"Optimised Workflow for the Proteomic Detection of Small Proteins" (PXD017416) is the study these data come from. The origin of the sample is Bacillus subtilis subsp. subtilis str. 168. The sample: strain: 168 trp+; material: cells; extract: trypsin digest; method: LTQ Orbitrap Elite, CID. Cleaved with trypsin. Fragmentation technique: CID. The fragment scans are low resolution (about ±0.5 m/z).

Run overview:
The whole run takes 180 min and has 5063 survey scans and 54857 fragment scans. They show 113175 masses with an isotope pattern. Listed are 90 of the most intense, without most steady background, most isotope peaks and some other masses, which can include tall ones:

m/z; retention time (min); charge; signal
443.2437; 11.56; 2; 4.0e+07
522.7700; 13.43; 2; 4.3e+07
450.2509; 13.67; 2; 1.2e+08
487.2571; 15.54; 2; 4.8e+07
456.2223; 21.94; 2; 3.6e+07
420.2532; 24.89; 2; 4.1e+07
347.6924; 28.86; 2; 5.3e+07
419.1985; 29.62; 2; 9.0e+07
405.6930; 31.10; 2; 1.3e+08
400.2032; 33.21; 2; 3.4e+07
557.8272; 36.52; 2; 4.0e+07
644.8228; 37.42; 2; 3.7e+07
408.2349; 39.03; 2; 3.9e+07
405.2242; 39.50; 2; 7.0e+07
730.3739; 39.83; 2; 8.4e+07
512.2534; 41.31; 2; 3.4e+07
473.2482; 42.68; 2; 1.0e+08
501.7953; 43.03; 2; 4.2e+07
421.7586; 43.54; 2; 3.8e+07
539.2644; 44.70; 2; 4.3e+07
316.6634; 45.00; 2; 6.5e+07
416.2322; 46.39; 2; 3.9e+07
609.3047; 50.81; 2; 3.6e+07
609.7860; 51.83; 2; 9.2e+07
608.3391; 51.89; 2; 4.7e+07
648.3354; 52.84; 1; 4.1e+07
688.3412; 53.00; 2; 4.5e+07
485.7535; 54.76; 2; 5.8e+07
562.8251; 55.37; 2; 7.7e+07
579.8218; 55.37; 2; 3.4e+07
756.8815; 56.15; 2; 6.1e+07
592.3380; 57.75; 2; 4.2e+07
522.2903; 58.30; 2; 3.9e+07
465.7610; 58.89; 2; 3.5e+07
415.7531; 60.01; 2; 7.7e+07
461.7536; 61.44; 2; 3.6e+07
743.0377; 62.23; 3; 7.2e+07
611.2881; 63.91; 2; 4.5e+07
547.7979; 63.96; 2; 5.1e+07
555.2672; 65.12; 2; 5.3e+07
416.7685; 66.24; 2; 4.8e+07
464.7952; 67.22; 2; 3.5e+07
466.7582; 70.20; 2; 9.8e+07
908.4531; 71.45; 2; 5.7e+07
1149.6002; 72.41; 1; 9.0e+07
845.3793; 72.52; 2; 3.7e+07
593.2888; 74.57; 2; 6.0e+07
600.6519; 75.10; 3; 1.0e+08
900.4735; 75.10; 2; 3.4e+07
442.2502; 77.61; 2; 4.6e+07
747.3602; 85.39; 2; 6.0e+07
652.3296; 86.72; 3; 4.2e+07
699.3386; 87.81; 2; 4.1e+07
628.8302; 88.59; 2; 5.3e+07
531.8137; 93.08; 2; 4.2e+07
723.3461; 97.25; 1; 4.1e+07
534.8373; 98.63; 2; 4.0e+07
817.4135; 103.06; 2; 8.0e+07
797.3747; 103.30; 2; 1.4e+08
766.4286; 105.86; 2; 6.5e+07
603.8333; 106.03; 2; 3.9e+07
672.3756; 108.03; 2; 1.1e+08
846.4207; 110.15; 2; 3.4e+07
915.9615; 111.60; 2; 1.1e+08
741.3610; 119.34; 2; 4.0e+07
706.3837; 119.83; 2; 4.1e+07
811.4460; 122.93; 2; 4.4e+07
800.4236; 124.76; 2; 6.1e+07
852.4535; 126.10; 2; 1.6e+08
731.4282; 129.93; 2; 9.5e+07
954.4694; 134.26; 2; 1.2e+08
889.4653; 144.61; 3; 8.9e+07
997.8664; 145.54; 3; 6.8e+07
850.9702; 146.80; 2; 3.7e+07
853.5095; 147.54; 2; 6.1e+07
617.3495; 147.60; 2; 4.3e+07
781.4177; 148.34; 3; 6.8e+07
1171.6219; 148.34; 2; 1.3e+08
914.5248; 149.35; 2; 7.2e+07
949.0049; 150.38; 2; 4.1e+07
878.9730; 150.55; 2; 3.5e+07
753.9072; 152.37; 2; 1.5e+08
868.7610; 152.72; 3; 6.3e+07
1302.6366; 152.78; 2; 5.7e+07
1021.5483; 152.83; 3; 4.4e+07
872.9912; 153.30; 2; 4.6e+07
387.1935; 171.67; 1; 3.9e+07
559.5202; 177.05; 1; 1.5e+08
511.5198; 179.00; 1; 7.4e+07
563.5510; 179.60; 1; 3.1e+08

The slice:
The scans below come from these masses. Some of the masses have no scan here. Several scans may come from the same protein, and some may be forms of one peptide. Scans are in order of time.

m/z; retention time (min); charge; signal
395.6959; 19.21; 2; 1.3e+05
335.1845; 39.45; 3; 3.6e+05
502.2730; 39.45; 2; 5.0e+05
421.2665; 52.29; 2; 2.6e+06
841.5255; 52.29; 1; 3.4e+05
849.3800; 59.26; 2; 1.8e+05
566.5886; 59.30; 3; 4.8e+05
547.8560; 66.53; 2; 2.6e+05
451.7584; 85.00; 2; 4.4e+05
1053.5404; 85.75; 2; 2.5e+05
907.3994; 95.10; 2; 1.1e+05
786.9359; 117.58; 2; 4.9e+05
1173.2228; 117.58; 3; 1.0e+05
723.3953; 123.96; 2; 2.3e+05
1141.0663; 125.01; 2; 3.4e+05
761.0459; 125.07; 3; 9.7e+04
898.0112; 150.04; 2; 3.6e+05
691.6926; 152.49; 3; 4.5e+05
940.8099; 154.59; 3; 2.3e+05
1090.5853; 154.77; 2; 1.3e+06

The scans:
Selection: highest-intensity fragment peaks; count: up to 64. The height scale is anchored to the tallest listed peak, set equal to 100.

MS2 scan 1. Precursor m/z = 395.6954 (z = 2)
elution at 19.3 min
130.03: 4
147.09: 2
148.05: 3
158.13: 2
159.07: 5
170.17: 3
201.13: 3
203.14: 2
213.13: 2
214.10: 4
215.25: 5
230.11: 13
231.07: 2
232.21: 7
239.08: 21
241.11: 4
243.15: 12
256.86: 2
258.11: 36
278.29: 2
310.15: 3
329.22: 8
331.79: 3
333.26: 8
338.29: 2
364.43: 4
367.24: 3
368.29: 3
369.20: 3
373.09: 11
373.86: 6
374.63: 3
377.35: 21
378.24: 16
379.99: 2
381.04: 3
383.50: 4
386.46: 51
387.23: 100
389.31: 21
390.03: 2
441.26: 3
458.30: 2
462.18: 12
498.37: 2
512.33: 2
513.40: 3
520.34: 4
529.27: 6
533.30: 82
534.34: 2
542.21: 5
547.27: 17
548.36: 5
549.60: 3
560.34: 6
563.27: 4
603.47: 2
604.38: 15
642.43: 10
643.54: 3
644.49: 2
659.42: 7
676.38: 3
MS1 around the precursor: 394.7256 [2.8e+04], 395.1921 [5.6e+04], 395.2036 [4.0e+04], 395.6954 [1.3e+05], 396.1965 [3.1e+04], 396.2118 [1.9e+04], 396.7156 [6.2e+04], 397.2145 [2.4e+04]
Putative IDs:
#1 WAAETGR (99%)
Identified fragments: y5 533.30; parent-H2O++ 386.46; b2 258.11; y6 604.38; a2 230.11; y4 462.18; y3 333.26; b3 329.22; y2 232.21; y1-NH3 158.13; b4 458.30; y5 13C 534.34

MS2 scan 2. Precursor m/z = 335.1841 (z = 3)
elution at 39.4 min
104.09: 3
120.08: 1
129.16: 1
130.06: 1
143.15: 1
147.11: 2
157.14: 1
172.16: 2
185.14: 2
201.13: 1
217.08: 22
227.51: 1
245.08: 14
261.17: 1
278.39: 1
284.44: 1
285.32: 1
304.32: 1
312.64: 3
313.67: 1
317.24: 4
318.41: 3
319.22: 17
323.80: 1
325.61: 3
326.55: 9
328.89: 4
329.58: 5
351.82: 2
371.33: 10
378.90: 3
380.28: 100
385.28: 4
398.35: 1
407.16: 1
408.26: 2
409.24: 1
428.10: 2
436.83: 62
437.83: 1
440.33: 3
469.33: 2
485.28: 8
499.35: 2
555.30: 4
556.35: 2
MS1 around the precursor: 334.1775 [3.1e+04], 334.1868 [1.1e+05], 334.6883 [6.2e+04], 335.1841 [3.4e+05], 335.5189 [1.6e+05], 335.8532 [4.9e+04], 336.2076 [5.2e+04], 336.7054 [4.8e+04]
Putative IDs:
#1 MLGFTHAVK (99%)
Identified fragments: y7++ 380.28; y8++ 436.83; a2 217.08; b2 245.08; y5 555.30; y3 317.24; y6++ 351.82; y1 147.11; y5 13C 556.35

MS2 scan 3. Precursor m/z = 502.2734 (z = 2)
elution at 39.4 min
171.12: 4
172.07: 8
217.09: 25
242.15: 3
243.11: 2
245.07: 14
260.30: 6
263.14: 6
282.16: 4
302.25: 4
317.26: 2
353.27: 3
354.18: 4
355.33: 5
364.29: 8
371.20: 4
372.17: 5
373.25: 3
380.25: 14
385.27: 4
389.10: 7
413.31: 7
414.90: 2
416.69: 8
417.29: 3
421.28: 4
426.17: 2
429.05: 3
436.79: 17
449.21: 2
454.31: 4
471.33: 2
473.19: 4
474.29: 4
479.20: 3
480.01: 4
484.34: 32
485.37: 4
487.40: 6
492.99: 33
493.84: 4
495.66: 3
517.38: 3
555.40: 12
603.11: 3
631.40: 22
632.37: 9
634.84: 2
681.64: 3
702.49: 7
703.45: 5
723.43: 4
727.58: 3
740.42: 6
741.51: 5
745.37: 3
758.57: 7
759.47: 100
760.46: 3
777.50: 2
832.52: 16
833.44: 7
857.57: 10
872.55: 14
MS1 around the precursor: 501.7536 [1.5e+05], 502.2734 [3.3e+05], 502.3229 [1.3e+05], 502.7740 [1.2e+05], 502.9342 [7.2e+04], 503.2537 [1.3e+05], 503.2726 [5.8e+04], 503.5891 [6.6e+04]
Same neutral mass as scan 2, at another charge and at about the same time. Recurring here: scan 2's b2, y3, y5 and y8++.
Putative IDs:
#1 MLGFTHAVK (99%)
Identified fragments: y7 759.47; parent-H2O++ 492.99; a2 217.09; y8++ 436.79; y8 872.55; b2 245.07; y5 555.40; b8 857.57; y6 702.49; b7 758.57; b7-H2O 740.42; y4 454.31; a4 421.28; b3 302.25; y7 13C 760.46; y3 317.26; b4 449.21

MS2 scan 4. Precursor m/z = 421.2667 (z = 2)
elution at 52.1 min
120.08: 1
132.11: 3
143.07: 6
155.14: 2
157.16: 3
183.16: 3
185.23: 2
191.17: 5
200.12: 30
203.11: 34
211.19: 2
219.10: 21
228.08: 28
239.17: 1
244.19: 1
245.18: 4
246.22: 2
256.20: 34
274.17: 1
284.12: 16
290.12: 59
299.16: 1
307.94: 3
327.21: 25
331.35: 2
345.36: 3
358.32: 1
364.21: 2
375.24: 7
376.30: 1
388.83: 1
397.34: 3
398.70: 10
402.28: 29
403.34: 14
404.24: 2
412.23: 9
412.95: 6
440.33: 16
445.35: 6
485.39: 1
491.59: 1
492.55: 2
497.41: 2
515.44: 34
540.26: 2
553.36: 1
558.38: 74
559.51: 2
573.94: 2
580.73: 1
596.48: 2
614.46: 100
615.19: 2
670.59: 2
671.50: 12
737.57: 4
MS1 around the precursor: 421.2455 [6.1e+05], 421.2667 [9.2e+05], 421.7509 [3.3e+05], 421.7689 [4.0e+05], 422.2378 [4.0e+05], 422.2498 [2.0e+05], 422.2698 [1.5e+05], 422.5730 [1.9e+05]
Putative IDs:
#1 NIVLGVAR (99%)
Identified fragments: y6 614.46; y5 515.44; a2 200.12; y4 402.28; b2 228.08; b3 327.21; b4 440.33; parent-H2O++ 412.23; y6++ 307.94; y1-H2O 157.16; y3 345.36; b5 497.41; y2 246.22

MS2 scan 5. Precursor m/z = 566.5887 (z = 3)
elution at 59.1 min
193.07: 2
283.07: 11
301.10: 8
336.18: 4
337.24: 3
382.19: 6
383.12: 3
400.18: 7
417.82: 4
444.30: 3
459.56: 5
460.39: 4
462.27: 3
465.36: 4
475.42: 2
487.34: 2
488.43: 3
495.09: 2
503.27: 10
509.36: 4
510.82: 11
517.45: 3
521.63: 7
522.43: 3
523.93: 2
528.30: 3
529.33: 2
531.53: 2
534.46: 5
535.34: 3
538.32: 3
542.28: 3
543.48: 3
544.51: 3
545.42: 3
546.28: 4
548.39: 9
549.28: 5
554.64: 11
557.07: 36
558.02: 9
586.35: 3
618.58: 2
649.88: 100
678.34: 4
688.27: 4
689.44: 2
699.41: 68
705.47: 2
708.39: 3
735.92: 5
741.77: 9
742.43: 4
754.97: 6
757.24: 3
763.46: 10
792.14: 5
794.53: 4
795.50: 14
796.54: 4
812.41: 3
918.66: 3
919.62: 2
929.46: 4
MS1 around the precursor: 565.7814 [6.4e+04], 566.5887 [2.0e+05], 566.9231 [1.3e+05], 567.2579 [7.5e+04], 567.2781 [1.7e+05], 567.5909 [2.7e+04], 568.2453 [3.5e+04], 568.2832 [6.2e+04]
Putative IDs:
#1 N(deam)GQVYDADRDTWTR (95%)
Identified fragments: y10++ 649.88; y11++ 699.41; y8++ or b9++ 510.82; b3-H2O 283.07; y12++ 763.46; b3 301.10; b4 400.18; b4-H2O 382.19; y3 462.27; y7++ 475.42

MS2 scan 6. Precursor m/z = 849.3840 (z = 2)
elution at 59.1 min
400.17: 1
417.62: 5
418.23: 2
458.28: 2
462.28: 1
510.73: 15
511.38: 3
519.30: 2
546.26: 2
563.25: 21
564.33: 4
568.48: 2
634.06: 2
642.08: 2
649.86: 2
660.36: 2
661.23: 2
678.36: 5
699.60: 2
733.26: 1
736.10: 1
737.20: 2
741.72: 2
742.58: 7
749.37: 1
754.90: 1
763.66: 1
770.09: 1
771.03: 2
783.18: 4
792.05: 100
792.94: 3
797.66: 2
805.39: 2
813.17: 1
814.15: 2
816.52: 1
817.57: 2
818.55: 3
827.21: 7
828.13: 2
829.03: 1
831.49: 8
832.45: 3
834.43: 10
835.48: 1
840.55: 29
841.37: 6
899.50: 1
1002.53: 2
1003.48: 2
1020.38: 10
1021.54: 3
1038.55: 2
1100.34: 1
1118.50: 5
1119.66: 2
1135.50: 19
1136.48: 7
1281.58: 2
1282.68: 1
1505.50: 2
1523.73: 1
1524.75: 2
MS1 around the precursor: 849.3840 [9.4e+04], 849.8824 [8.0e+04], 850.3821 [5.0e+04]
Putative IDs:
#1 N(deam)GQVYDADRDTWTR (90%)
Identified fragments: y13++ 792.05; parent-H2O++ 840.55; b5 or y4 563.25; y9 or b10 1135.50; y8++ or b9++ 510.73; y6 834.43; b9 or y8 1020.38; y10-NH3 1281.58; y3 462.28; y6 13C 835.48; y10-NH3 13C 1282.68

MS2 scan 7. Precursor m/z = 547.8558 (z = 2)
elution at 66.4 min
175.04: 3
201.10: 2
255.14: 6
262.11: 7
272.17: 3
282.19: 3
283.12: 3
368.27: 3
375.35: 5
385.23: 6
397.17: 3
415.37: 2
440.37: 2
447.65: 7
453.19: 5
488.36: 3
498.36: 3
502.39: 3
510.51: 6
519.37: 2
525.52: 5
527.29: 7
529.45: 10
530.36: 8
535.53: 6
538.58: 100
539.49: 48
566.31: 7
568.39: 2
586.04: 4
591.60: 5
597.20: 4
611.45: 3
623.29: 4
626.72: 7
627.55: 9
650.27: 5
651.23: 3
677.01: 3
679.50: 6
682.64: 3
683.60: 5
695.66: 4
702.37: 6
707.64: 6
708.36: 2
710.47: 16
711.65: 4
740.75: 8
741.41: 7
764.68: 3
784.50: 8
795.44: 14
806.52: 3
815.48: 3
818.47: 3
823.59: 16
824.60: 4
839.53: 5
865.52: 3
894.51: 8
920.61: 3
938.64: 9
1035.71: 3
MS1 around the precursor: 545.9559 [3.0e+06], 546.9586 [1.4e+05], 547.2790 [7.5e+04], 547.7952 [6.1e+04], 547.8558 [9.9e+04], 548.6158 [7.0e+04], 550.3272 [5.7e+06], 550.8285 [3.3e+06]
Putative IDs:
#1 RVEVLILPR (99%)
Identified fragments: parent-H2O++ 538.58; b7 823.59; y6 or b6 710.47; y8 938.64; y2-NH3 255.14; y7 839.53; b7 13C 824.60; b7-NH3 806.52; y5 611.45; y2 272.17; y4 498.36; y1 175.04

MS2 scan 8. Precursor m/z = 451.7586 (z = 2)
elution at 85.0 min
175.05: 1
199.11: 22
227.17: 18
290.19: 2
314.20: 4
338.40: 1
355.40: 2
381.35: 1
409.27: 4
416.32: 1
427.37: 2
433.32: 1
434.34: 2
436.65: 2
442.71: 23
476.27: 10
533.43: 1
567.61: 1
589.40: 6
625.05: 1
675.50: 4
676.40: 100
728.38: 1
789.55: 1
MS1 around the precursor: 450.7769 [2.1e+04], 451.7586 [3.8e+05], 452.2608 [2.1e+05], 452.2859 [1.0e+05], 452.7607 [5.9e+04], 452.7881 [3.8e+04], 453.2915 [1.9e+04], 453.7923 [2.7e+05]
Putative IDs:
#1 LISIWDR (99%)
Identified fragments: y5 676.40; parent-H2O++ 442.71; a2 199.11; b2 227.17; y3 476.27; y4 589.40; b4-H2O 409.27; b3 314.20; y2 290.19; b4 427.37

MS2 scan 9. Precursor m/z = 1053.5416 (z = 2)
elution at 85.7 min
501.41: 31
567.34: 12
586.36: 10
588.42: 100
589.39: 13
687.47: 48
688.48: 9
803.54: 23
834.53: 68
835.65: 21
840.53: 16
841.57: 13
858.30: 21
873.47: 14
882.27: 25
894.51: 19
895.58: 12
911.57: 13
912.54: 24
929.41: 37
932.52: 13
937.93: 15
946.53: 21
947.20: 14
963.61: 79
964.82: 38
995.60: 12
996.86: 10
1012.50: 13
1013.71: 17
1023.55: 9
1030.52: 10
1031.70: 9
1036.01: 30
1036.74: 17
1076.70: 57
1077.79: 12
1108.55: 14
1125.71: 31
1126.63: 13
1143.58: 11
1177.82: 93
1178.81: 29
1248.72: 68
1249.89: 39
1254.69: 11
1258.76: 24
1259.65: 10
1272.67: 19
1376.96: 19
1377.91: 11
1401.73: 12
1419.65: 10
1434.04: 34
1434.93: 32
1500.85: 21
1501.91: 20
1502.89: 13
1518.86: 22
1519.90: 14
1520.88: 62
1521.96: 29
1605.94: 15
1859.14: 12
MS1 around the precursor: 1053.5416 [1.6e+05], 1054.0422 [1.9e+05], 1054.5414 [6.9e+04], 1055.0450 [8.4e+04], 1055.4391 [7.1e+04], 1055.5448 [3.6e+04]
Putative IDs:
#1 TIENQSGQATIEFVSGPVTK (99%)
Identified fragments: y6 588.42; y11 1177.82; y9 963.61; y8 834.53; y12 1248.72; y15 1520.88; y10 1076.70; y7 687.47; y12 13C 1249.89; b9 929.41; y14 1434.04; y14 13C 1434.93; b11-H2O 1125.71; y5 501.41; y15 13C 1521.96; y11 13C 1178.81; y17++ 882.27; b9-NH3 912.54; b14 1518.86; b14-H2O 1500.85; y9-NH3 or y18++ 946.53; y8 13C 835.65; b14-H2O 13C 1501.91; b12 1272.67; y13 1376.96; b8-H2O 840.53; b15 1605.94; b14 13C 1519.90; b10-H2O 1012.50; b9-H2O 911.57; y6 13C 589.39; b13-H2O 1401.73; y10 13C 1077.79; b18 1859.14; y13 13C 1377.91; b11 1143.58; b12-H2O 1254.69; b10 1030.52; b5 586.36; b13 1419.65; y7 13C 688.48

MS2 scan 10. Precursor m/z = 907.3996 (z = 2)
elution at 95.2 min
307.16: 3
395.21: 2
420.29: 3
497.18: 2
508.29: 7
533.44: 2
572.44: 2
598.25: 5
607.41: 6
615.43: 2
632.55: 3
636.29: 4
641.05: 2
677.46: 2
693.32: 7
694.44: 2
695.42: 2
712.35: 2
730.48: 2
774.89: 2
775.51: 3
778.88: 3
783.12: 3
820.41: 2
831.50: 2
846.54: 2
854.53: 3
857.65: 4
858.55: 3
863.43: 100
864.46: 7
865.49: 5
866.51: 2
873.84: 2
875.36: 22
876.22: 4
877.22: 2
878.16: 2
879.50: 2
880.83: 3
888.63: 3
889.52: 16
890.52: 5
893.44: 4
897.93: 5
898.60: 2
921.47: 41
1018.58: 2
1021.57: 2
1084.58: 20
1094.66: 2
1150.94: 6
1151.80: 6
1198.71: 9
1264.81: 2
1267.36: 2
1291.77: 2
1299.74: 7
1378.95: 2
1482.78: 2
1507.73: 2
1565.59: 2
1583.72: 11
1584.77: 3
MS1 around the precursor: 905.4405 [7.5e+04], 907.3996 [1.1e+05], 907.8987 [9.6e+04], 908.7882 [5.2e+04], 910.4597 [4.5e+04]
Putative IDs:
#1 EQEQTNYPMC(cam)LLC(cam)K (99%)
Identified fragments: y7 921.47; b7-H2O 875.36; y8 1084.58; y9 1198.71; y10 1299.74; y5 693.32; b5-H2O 598.25; b7 893.44; b7-H2O 13C 876.22; y3 420.29; y12++ 778.88; y2 307.16; y4 533.44; parent-H2O++ 898.60; b12 1507.73; b6-H2O 712.35; y5 13C 694.44

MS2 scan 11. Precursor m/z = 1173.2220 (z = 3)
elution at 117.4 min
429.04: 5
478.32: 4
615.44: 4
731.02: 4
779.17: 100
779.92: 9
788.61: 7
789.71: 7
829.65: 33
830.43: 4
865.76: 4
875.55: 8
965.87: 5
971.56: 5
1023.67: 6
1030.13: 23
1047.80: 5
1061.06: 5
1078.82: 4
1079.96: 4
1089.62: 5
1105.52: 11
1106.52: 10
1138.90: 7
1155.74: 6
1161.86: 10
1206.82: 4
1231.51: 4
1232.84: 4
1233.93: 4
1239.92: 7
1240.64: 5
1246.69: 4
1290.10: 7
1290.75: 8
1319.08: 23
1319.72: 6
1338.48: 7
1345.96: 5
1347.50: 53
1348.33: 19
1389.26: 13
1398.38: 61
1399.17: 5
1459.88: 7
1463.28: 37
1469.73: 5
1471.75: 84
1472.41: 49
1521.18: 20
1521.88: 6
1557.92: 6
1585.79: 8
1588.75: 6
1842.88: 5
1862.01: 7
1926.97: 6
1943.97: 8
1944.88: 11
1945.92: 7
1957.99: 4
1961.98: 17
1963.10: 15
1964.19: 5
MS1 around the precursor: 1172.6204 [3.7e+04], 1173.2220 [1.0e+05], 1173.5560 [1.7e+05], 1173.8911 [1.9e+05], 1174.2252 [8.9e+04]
Putative IDs:
#1 SFNEVFTGGTGVLDYSSVTPPENESDGIDEVKK (90%)
Identified fragments: y14++ 779.17; y26++ 1347.50; y15++ 829.65; y25++ 1319.08; b20++ 1030.13; y29++ 1521.18; b19 1961.98; b19 13C 1963.10; b19-NH3 1944.88; y21++ 1161.86; b19-H2O 1943.97; b19-NH3 13C 1945.92; y13 1459.88; y7 788.61; y23++ 1239.92; y24++ 1290.10; y18++ 965.87; y19++ 1047.80; b18-H2O 1842.88; y17+++ 615.44; b4 478.32

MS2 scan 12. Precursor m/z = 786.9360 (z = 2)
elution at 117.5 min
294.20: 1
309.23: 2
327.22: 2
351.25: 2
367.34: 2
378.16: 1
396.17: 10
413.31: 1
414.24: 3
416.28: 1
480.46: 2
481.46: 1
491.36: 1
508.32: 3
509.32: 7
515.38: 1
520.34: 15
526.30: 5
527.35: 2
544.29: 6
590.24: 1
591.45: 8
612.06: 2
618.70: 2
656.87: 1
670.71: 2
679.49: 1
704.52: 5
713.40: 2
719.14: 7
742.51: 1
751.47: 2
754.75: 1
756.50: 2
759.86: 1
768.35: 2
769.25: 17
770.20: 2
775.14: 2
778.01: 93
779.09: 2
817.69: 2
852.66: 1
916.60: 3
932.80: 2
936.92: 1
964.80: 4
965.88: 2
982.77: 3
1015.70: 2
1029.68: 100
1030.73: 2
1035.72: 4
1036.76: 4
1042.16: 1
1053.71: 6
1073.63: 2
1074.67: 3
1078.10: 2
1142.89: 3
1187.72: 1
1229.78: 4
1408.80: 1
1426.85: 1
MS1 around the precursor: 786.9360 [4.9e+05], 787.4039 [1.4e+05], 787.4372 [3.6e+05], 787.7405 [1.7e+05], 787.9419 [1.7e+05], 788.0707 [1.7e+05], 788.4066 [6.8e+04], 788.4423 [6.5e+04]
Putative IDs:
#1 QSQSLPDLLAPIYK (99%)
Identified fragments: y9 1029.68; parent-H2O++ 778.01; y4 520.34; y5 591.45; b5 544.29; b10 1053.71; b5-H2O 526.30; y6 704.52; b10-H2O 1035.72; y11 1229.78; y10 1142.89; b4-NH3 414.24; b9 982.77; b3-NH3 327.22; y7 817.69; b7 756.50; y9 13C 1030.73

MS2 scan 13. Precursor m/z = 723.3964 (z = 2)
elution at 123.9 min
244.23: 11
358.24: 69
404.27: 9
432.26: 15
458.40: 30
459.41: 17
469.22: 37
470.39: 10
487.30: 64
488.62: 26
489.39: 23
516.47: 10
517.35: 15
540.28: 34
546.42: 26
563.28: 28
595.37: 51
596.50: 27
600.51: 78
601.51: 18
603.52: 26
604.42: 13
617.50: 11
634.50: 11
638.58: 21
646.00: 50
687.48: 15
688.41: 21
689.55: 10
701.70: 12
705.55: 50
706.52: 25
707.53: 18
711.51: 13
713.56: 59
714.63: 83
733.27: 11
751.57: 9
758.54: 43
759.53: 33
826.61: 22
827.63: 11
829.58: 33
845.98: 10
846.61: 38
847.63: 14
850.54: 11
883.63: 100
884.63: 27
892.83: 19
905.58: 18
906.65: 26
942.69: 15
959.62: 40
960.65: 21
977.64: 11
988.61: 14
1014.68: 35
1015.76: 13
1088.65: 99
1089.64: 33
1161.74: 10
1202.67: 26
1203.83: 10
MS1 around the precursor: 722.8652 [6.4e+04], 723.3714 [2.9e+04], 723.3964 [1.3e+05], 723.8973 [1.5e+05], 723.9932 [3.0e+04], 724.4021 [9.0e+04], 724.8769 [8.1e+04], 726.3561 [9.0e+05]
Putative IDs:
#1 AVNFMGLLIENPK (99%)
Identified fragments: y8 883.63; b10 1088.65; parent-H2O++ 714.63; y5 600.51; y3 358.24; y4 487.30; y6 713.56; b9 959.62; b8 846.61; y9 1014.68; b10 13C 1089.64; b5 563.28; y8 13C 884.63; b5-NH3 546.42; b11 1202.67; y7 826.61; b9 13C 960.65; y11++ 638.58; y5 13C 601.51; b9-NH3 942.69; b4 432.26; b8 13C 847.63; y9 13C 1015.76; y7 13C 827.63; y2 244.23; b11 13C 1203.83; y10 1161.74; a4 404.27

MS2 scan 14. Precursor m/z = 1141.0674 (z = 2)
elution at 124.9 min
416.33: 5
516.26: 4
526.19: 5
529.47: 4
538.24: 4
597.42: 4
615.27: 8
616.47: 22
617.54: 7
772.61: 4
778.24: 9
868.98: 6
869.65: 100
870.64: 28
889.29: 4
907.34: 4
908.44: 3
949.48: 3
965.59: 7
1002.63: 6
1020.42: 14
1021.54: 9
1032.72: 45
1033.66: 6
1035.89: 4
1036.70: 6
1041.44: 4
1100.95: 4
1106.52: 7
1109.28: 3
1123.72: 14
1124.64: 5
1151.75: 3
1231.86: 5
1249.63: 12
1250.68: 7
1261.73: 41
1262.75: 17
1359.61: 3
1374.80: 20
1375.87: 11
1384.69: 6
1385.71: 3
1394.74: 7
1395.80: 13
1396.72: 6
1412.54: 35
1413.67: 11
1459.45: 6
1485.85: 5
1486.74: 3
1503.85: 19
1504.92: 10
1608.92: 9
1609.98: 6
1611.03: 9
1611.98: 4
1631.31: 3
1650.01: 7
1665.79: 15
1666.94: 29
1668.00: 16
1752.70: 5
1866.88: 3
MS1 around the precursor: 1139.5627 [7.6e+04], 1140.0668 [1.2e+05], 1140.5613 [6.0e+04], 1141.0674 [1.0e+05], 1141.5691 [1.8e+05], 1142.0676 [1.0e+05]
Putative IDs:
#1 AEAEDVYELNDYPGVSLGLVK (99%)
Identified fragments: y9 869.65; y10 1032.72; y12 1261.73; b12 1412.54; y15 1666.94; y9 13C 870.64; y6 616.47; y13 1374.80; y14 1503.85; y12 13C 1262.75; y15 13C 1668.00; b15 1665.79; b9 1020.42; b11 1249.63; b12 13C 1413.67; y13 13C 1375.87; y14 13C 1504.92; b9 13C 1021.54; b7 778.24; b6 615.27; b12-H2O 1394.74; y6 13C 617.54; y15-NH3 1650.01; a10 1106.52; b11 13C 1250.68; y10 13C 1033.66; b9-H2O 1002.63; a12 1384.69; b16 1752.70; y4 416.33; y14-H2O 1485.85; y5 529.47; b8-H2O 889.29; b6-H2O 597.42; b5 516.26; y8 772.61; b8 907.34

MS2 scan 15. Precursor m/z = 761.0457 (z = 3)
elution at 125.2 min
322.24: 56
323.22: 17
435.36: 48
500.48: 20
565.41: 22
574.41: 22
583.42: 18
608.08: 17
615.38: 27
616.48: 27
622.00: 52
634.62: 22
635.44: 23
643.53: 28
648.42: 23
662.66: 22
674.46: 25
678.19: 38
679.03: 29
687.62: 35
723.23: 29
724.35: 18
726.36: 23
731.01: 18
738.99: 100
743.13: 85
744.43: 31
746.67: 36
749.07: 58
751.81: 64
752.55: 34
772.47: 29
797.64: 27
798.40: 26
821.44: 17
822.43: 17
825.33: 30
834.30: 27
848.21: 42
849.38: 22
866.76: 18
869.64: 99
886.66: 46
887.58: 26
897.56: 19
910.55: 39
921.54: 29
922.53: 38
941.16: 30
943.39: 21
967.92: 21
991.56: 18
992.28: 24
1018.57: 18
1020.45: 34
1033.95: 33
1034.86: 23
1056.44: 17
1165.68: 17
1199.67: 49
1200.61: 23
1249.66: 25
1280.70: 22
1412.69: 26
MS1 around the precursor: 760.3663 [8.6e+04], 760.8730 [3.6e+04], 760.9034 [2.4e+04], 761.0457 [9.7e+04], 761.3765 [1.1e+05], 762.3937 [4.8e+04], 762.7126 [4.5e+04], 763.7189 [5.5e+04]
The same neutral mass as scan 14, at another charge and at about the same time. Recurring here: that scan's b6, b9, b11, b12, y6, y8 and y9.
Putative IDs:
#1 AEAEDVYELNDYPGVSLGLVK (99%)
Identified fragments: y9 869.64; y9++ 435.36; y13++ 687.62; y14++ 752.55; b9 1020.45; y17++ 941.16; y8 772.47; y6 616.48; y15++ 834.30; b6 615.38; b12 1412.69; b11 1249.66; y11-H2O++ 565.41; y11++ 574.41; b19++ 1018.57

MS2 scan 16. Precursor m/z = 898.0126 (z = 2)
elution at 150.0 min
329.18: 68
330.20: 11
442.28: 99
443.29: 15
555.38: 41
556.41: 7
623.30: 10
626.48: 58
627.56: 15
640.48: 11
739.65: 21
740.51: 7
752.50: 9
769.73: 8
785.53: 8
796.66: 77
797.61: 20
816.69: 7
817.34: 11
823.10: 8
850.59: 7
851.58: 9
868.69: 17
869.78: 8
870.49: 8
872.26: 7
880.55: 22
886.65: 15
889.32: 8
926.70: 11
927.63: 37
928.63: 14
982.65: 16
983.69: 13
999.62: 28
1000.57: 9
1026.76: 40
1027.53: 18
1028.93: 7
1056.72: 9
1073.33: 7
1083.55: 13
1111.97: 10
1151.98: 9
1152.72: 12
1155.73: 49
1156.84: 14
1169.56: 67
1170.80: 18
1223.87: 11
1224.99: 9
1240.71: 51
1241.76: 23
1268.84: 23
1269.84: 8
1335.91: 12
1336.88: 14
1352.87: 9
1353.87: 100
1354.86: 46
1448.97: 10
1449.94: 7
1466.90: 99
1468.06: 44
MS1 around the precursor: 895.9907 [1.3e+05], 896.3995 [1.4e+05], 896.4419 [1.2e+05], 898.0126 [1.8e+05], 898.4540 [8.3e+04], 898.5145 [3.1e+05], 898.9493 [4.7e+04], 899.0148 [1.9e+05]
Putative IDs:
#1 ENIGLIEVMGLAILPGR (99%)
Identified fragments: b13 1353.87; b14 1466.90; y4 442.28; y8 796.66; y3 or a3 329.18; b11 1169.56; y6 626.48; b12 1240.71; y11 1155.73; b13 13C 1354.86; b14 13C 1468.06; y5 555.38; y10 1026.76; y9 927.63; b9 999.62; b12 13C 1241.76; y12 1268.84; y7 739.65; y8 13C 797.61; b8 868.69; b9-NH3 982.65; y4 13C 443.29; y6 13C 627.56; y11 13C 1156.84; y9 13C 928.63; b13-NH3 1336.88; b13-H2O 1335.91; b11-NH3 1152.72; b6 640.48; b6-NH3 623.30; b14-H2O 1448.97; b9 13C 1000.57; b8-NH3 851.58; b10 1056.72; b7-NH3 752.50; b7 769.73; b8 13C 869.78; y12 13C 1269.84; parent-H2O++ 889.32; y7 13C 740.51; b8-H2O 850.59; y5 13C 556.41

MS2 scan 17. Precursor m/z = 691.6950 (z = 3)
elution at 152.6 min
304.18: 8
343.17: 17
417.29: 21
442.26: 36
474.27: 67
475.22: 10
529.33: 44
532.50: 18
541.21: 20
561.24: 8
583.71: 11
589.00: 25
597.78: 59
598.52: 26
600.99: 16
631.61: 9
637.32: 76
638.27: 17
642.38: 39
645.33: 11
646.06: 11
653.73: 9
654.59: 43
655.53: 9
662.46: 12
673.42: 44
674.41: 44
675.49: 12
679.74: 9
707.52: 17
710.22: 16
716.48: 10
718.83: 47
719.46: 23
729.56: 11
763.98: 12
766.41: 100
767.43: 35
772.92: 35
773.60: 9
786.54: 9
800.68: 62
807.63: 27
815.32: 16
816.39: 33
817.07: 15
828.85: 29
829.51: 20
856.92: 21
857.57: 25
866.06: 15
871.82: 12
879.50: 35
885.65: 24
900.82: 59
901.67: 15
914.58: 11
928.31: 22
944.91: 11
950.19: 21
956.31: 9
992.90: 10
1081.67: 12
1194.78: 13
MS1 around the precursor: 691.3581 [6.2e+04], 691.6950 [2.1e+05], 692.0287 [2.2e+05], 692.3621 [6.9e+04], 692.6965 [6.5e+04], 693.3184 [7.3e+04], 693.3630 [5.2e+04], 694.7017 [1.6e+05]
Putative IDs:
#1 MSIIEHLEQLLEYGLER (99%)
Identified fragments: y6 766.41; y5 637.32; y4 474.27; b13++ 800.68; b10++ 597.78; b12++ 718.83; b11++ 654.59; y6 13C 767.43; y7 879.50; b14++ 828.85; b10-H2O++ 589.00; b15++ 885.65; y15++ 928.31; y3 417.29; b16++ 950.19; b9++ 541.21; b9-H2O++ 532.50; y5 13C 638.27; y13++ 815.32; b10 1194.78; b9 1081.67; y14++ 871.82; y4 13C 475.22; y2 304.18; y9++ 561.24

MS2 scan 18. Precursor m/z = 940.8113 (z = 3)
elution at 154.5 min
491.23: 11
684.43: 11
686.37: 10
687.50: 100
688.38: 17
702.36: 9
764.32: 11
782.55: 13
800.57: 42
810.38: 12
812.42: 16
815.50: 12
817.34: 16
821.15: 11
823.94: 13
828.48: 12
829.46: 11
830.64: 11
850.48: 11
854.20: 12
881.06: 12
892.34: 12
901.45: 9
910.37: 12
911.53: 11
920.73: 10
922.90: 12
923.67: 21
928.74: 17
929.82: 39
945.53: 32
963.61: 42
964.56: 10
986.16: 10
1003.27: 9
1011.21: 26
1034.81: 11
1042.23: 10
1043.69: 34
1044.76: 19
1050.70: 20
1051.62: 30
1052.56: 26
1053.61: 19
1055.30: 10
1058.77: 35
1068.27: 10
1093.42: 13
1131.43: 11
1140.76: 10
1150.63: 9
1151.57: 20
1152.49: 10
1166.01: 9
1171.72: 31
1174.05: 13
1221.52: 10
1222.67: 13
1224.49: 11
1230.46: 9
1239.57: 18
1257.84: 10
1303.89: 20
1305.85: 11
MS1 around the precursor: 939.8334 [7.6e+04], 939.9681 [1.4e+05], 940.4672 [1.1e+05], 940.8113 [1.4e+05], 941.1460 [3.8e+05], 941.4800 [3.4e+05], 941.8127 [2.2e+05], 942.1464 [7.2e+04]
Putative IDs: none found

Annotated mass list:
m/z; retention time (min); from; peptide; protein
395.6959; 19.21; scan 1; WAAETGR; galT
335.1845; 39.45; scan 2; MLGFTHAVK; yfmC
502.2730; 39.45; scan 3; MLGFTHAVK; yfmC
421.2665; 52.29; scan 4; NIVLGVAR; yfmC
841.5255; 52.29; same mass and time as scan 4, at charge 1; NIVLGVAR; yfmC
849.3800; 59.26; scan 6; N(deam)GQVYDADRDTWTR; yfmC
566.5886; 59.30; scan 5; N(deam)GQVYDADRDTWTR; yfmC
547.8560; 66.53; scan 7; RVEVLILPR; motB
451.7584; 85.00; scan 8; LISIWDR; galT
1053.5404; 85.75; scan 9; TIENQSGQATIEFVSGPVTK; yojN
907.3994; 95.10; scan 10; EQEQTNYPMC(cam)LLC(cam)K; galT
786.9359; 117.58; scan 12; QSQSLPDLLAPIYK; galT
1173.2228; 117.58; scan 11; SFNEVFTGGTGVLDYSSVTPPENESDGIDEVKK; motB
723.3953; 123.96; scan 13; AVNFMGLLIENPK; motB
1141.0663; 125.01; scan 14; AEAEDVYELNDYPGVSLGLVK; galT
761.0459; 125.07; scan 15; AEAEDVYELNDYPGVSLGLVK; galT
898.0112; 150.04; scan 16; ENIGLIEVMGLAILPGR; galT
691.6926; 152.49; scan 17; MSIIEHLEQLLEYGLER; galT
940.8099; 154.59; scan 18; no label; -
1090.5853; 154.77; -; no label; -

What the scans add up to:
- Scans 1, 8, 10, 12, 14, 15, 16 and 17: 7 peptides of Galactose-1-phosphate uridylyltransferase (galT, P39575). These scans cover residues 1-17, 19-25, 51-71, 169-182, 288-308 and 400-416 of its 513 residues.
- Scans 2, 3, 4, 5 and 6: 3 peptides of Fe(3+)-citrate-binding protein YfmC (yfmC, O34348). These scans cover residues 198-205, 224-232 and 281-294 of its 315 residues.
- Scans 7, 11 and 13: 3 peptides of Motility protein B (motB, P28612). These scans cover residues 53-85, 202-214 and 245-253 of its 261 residues.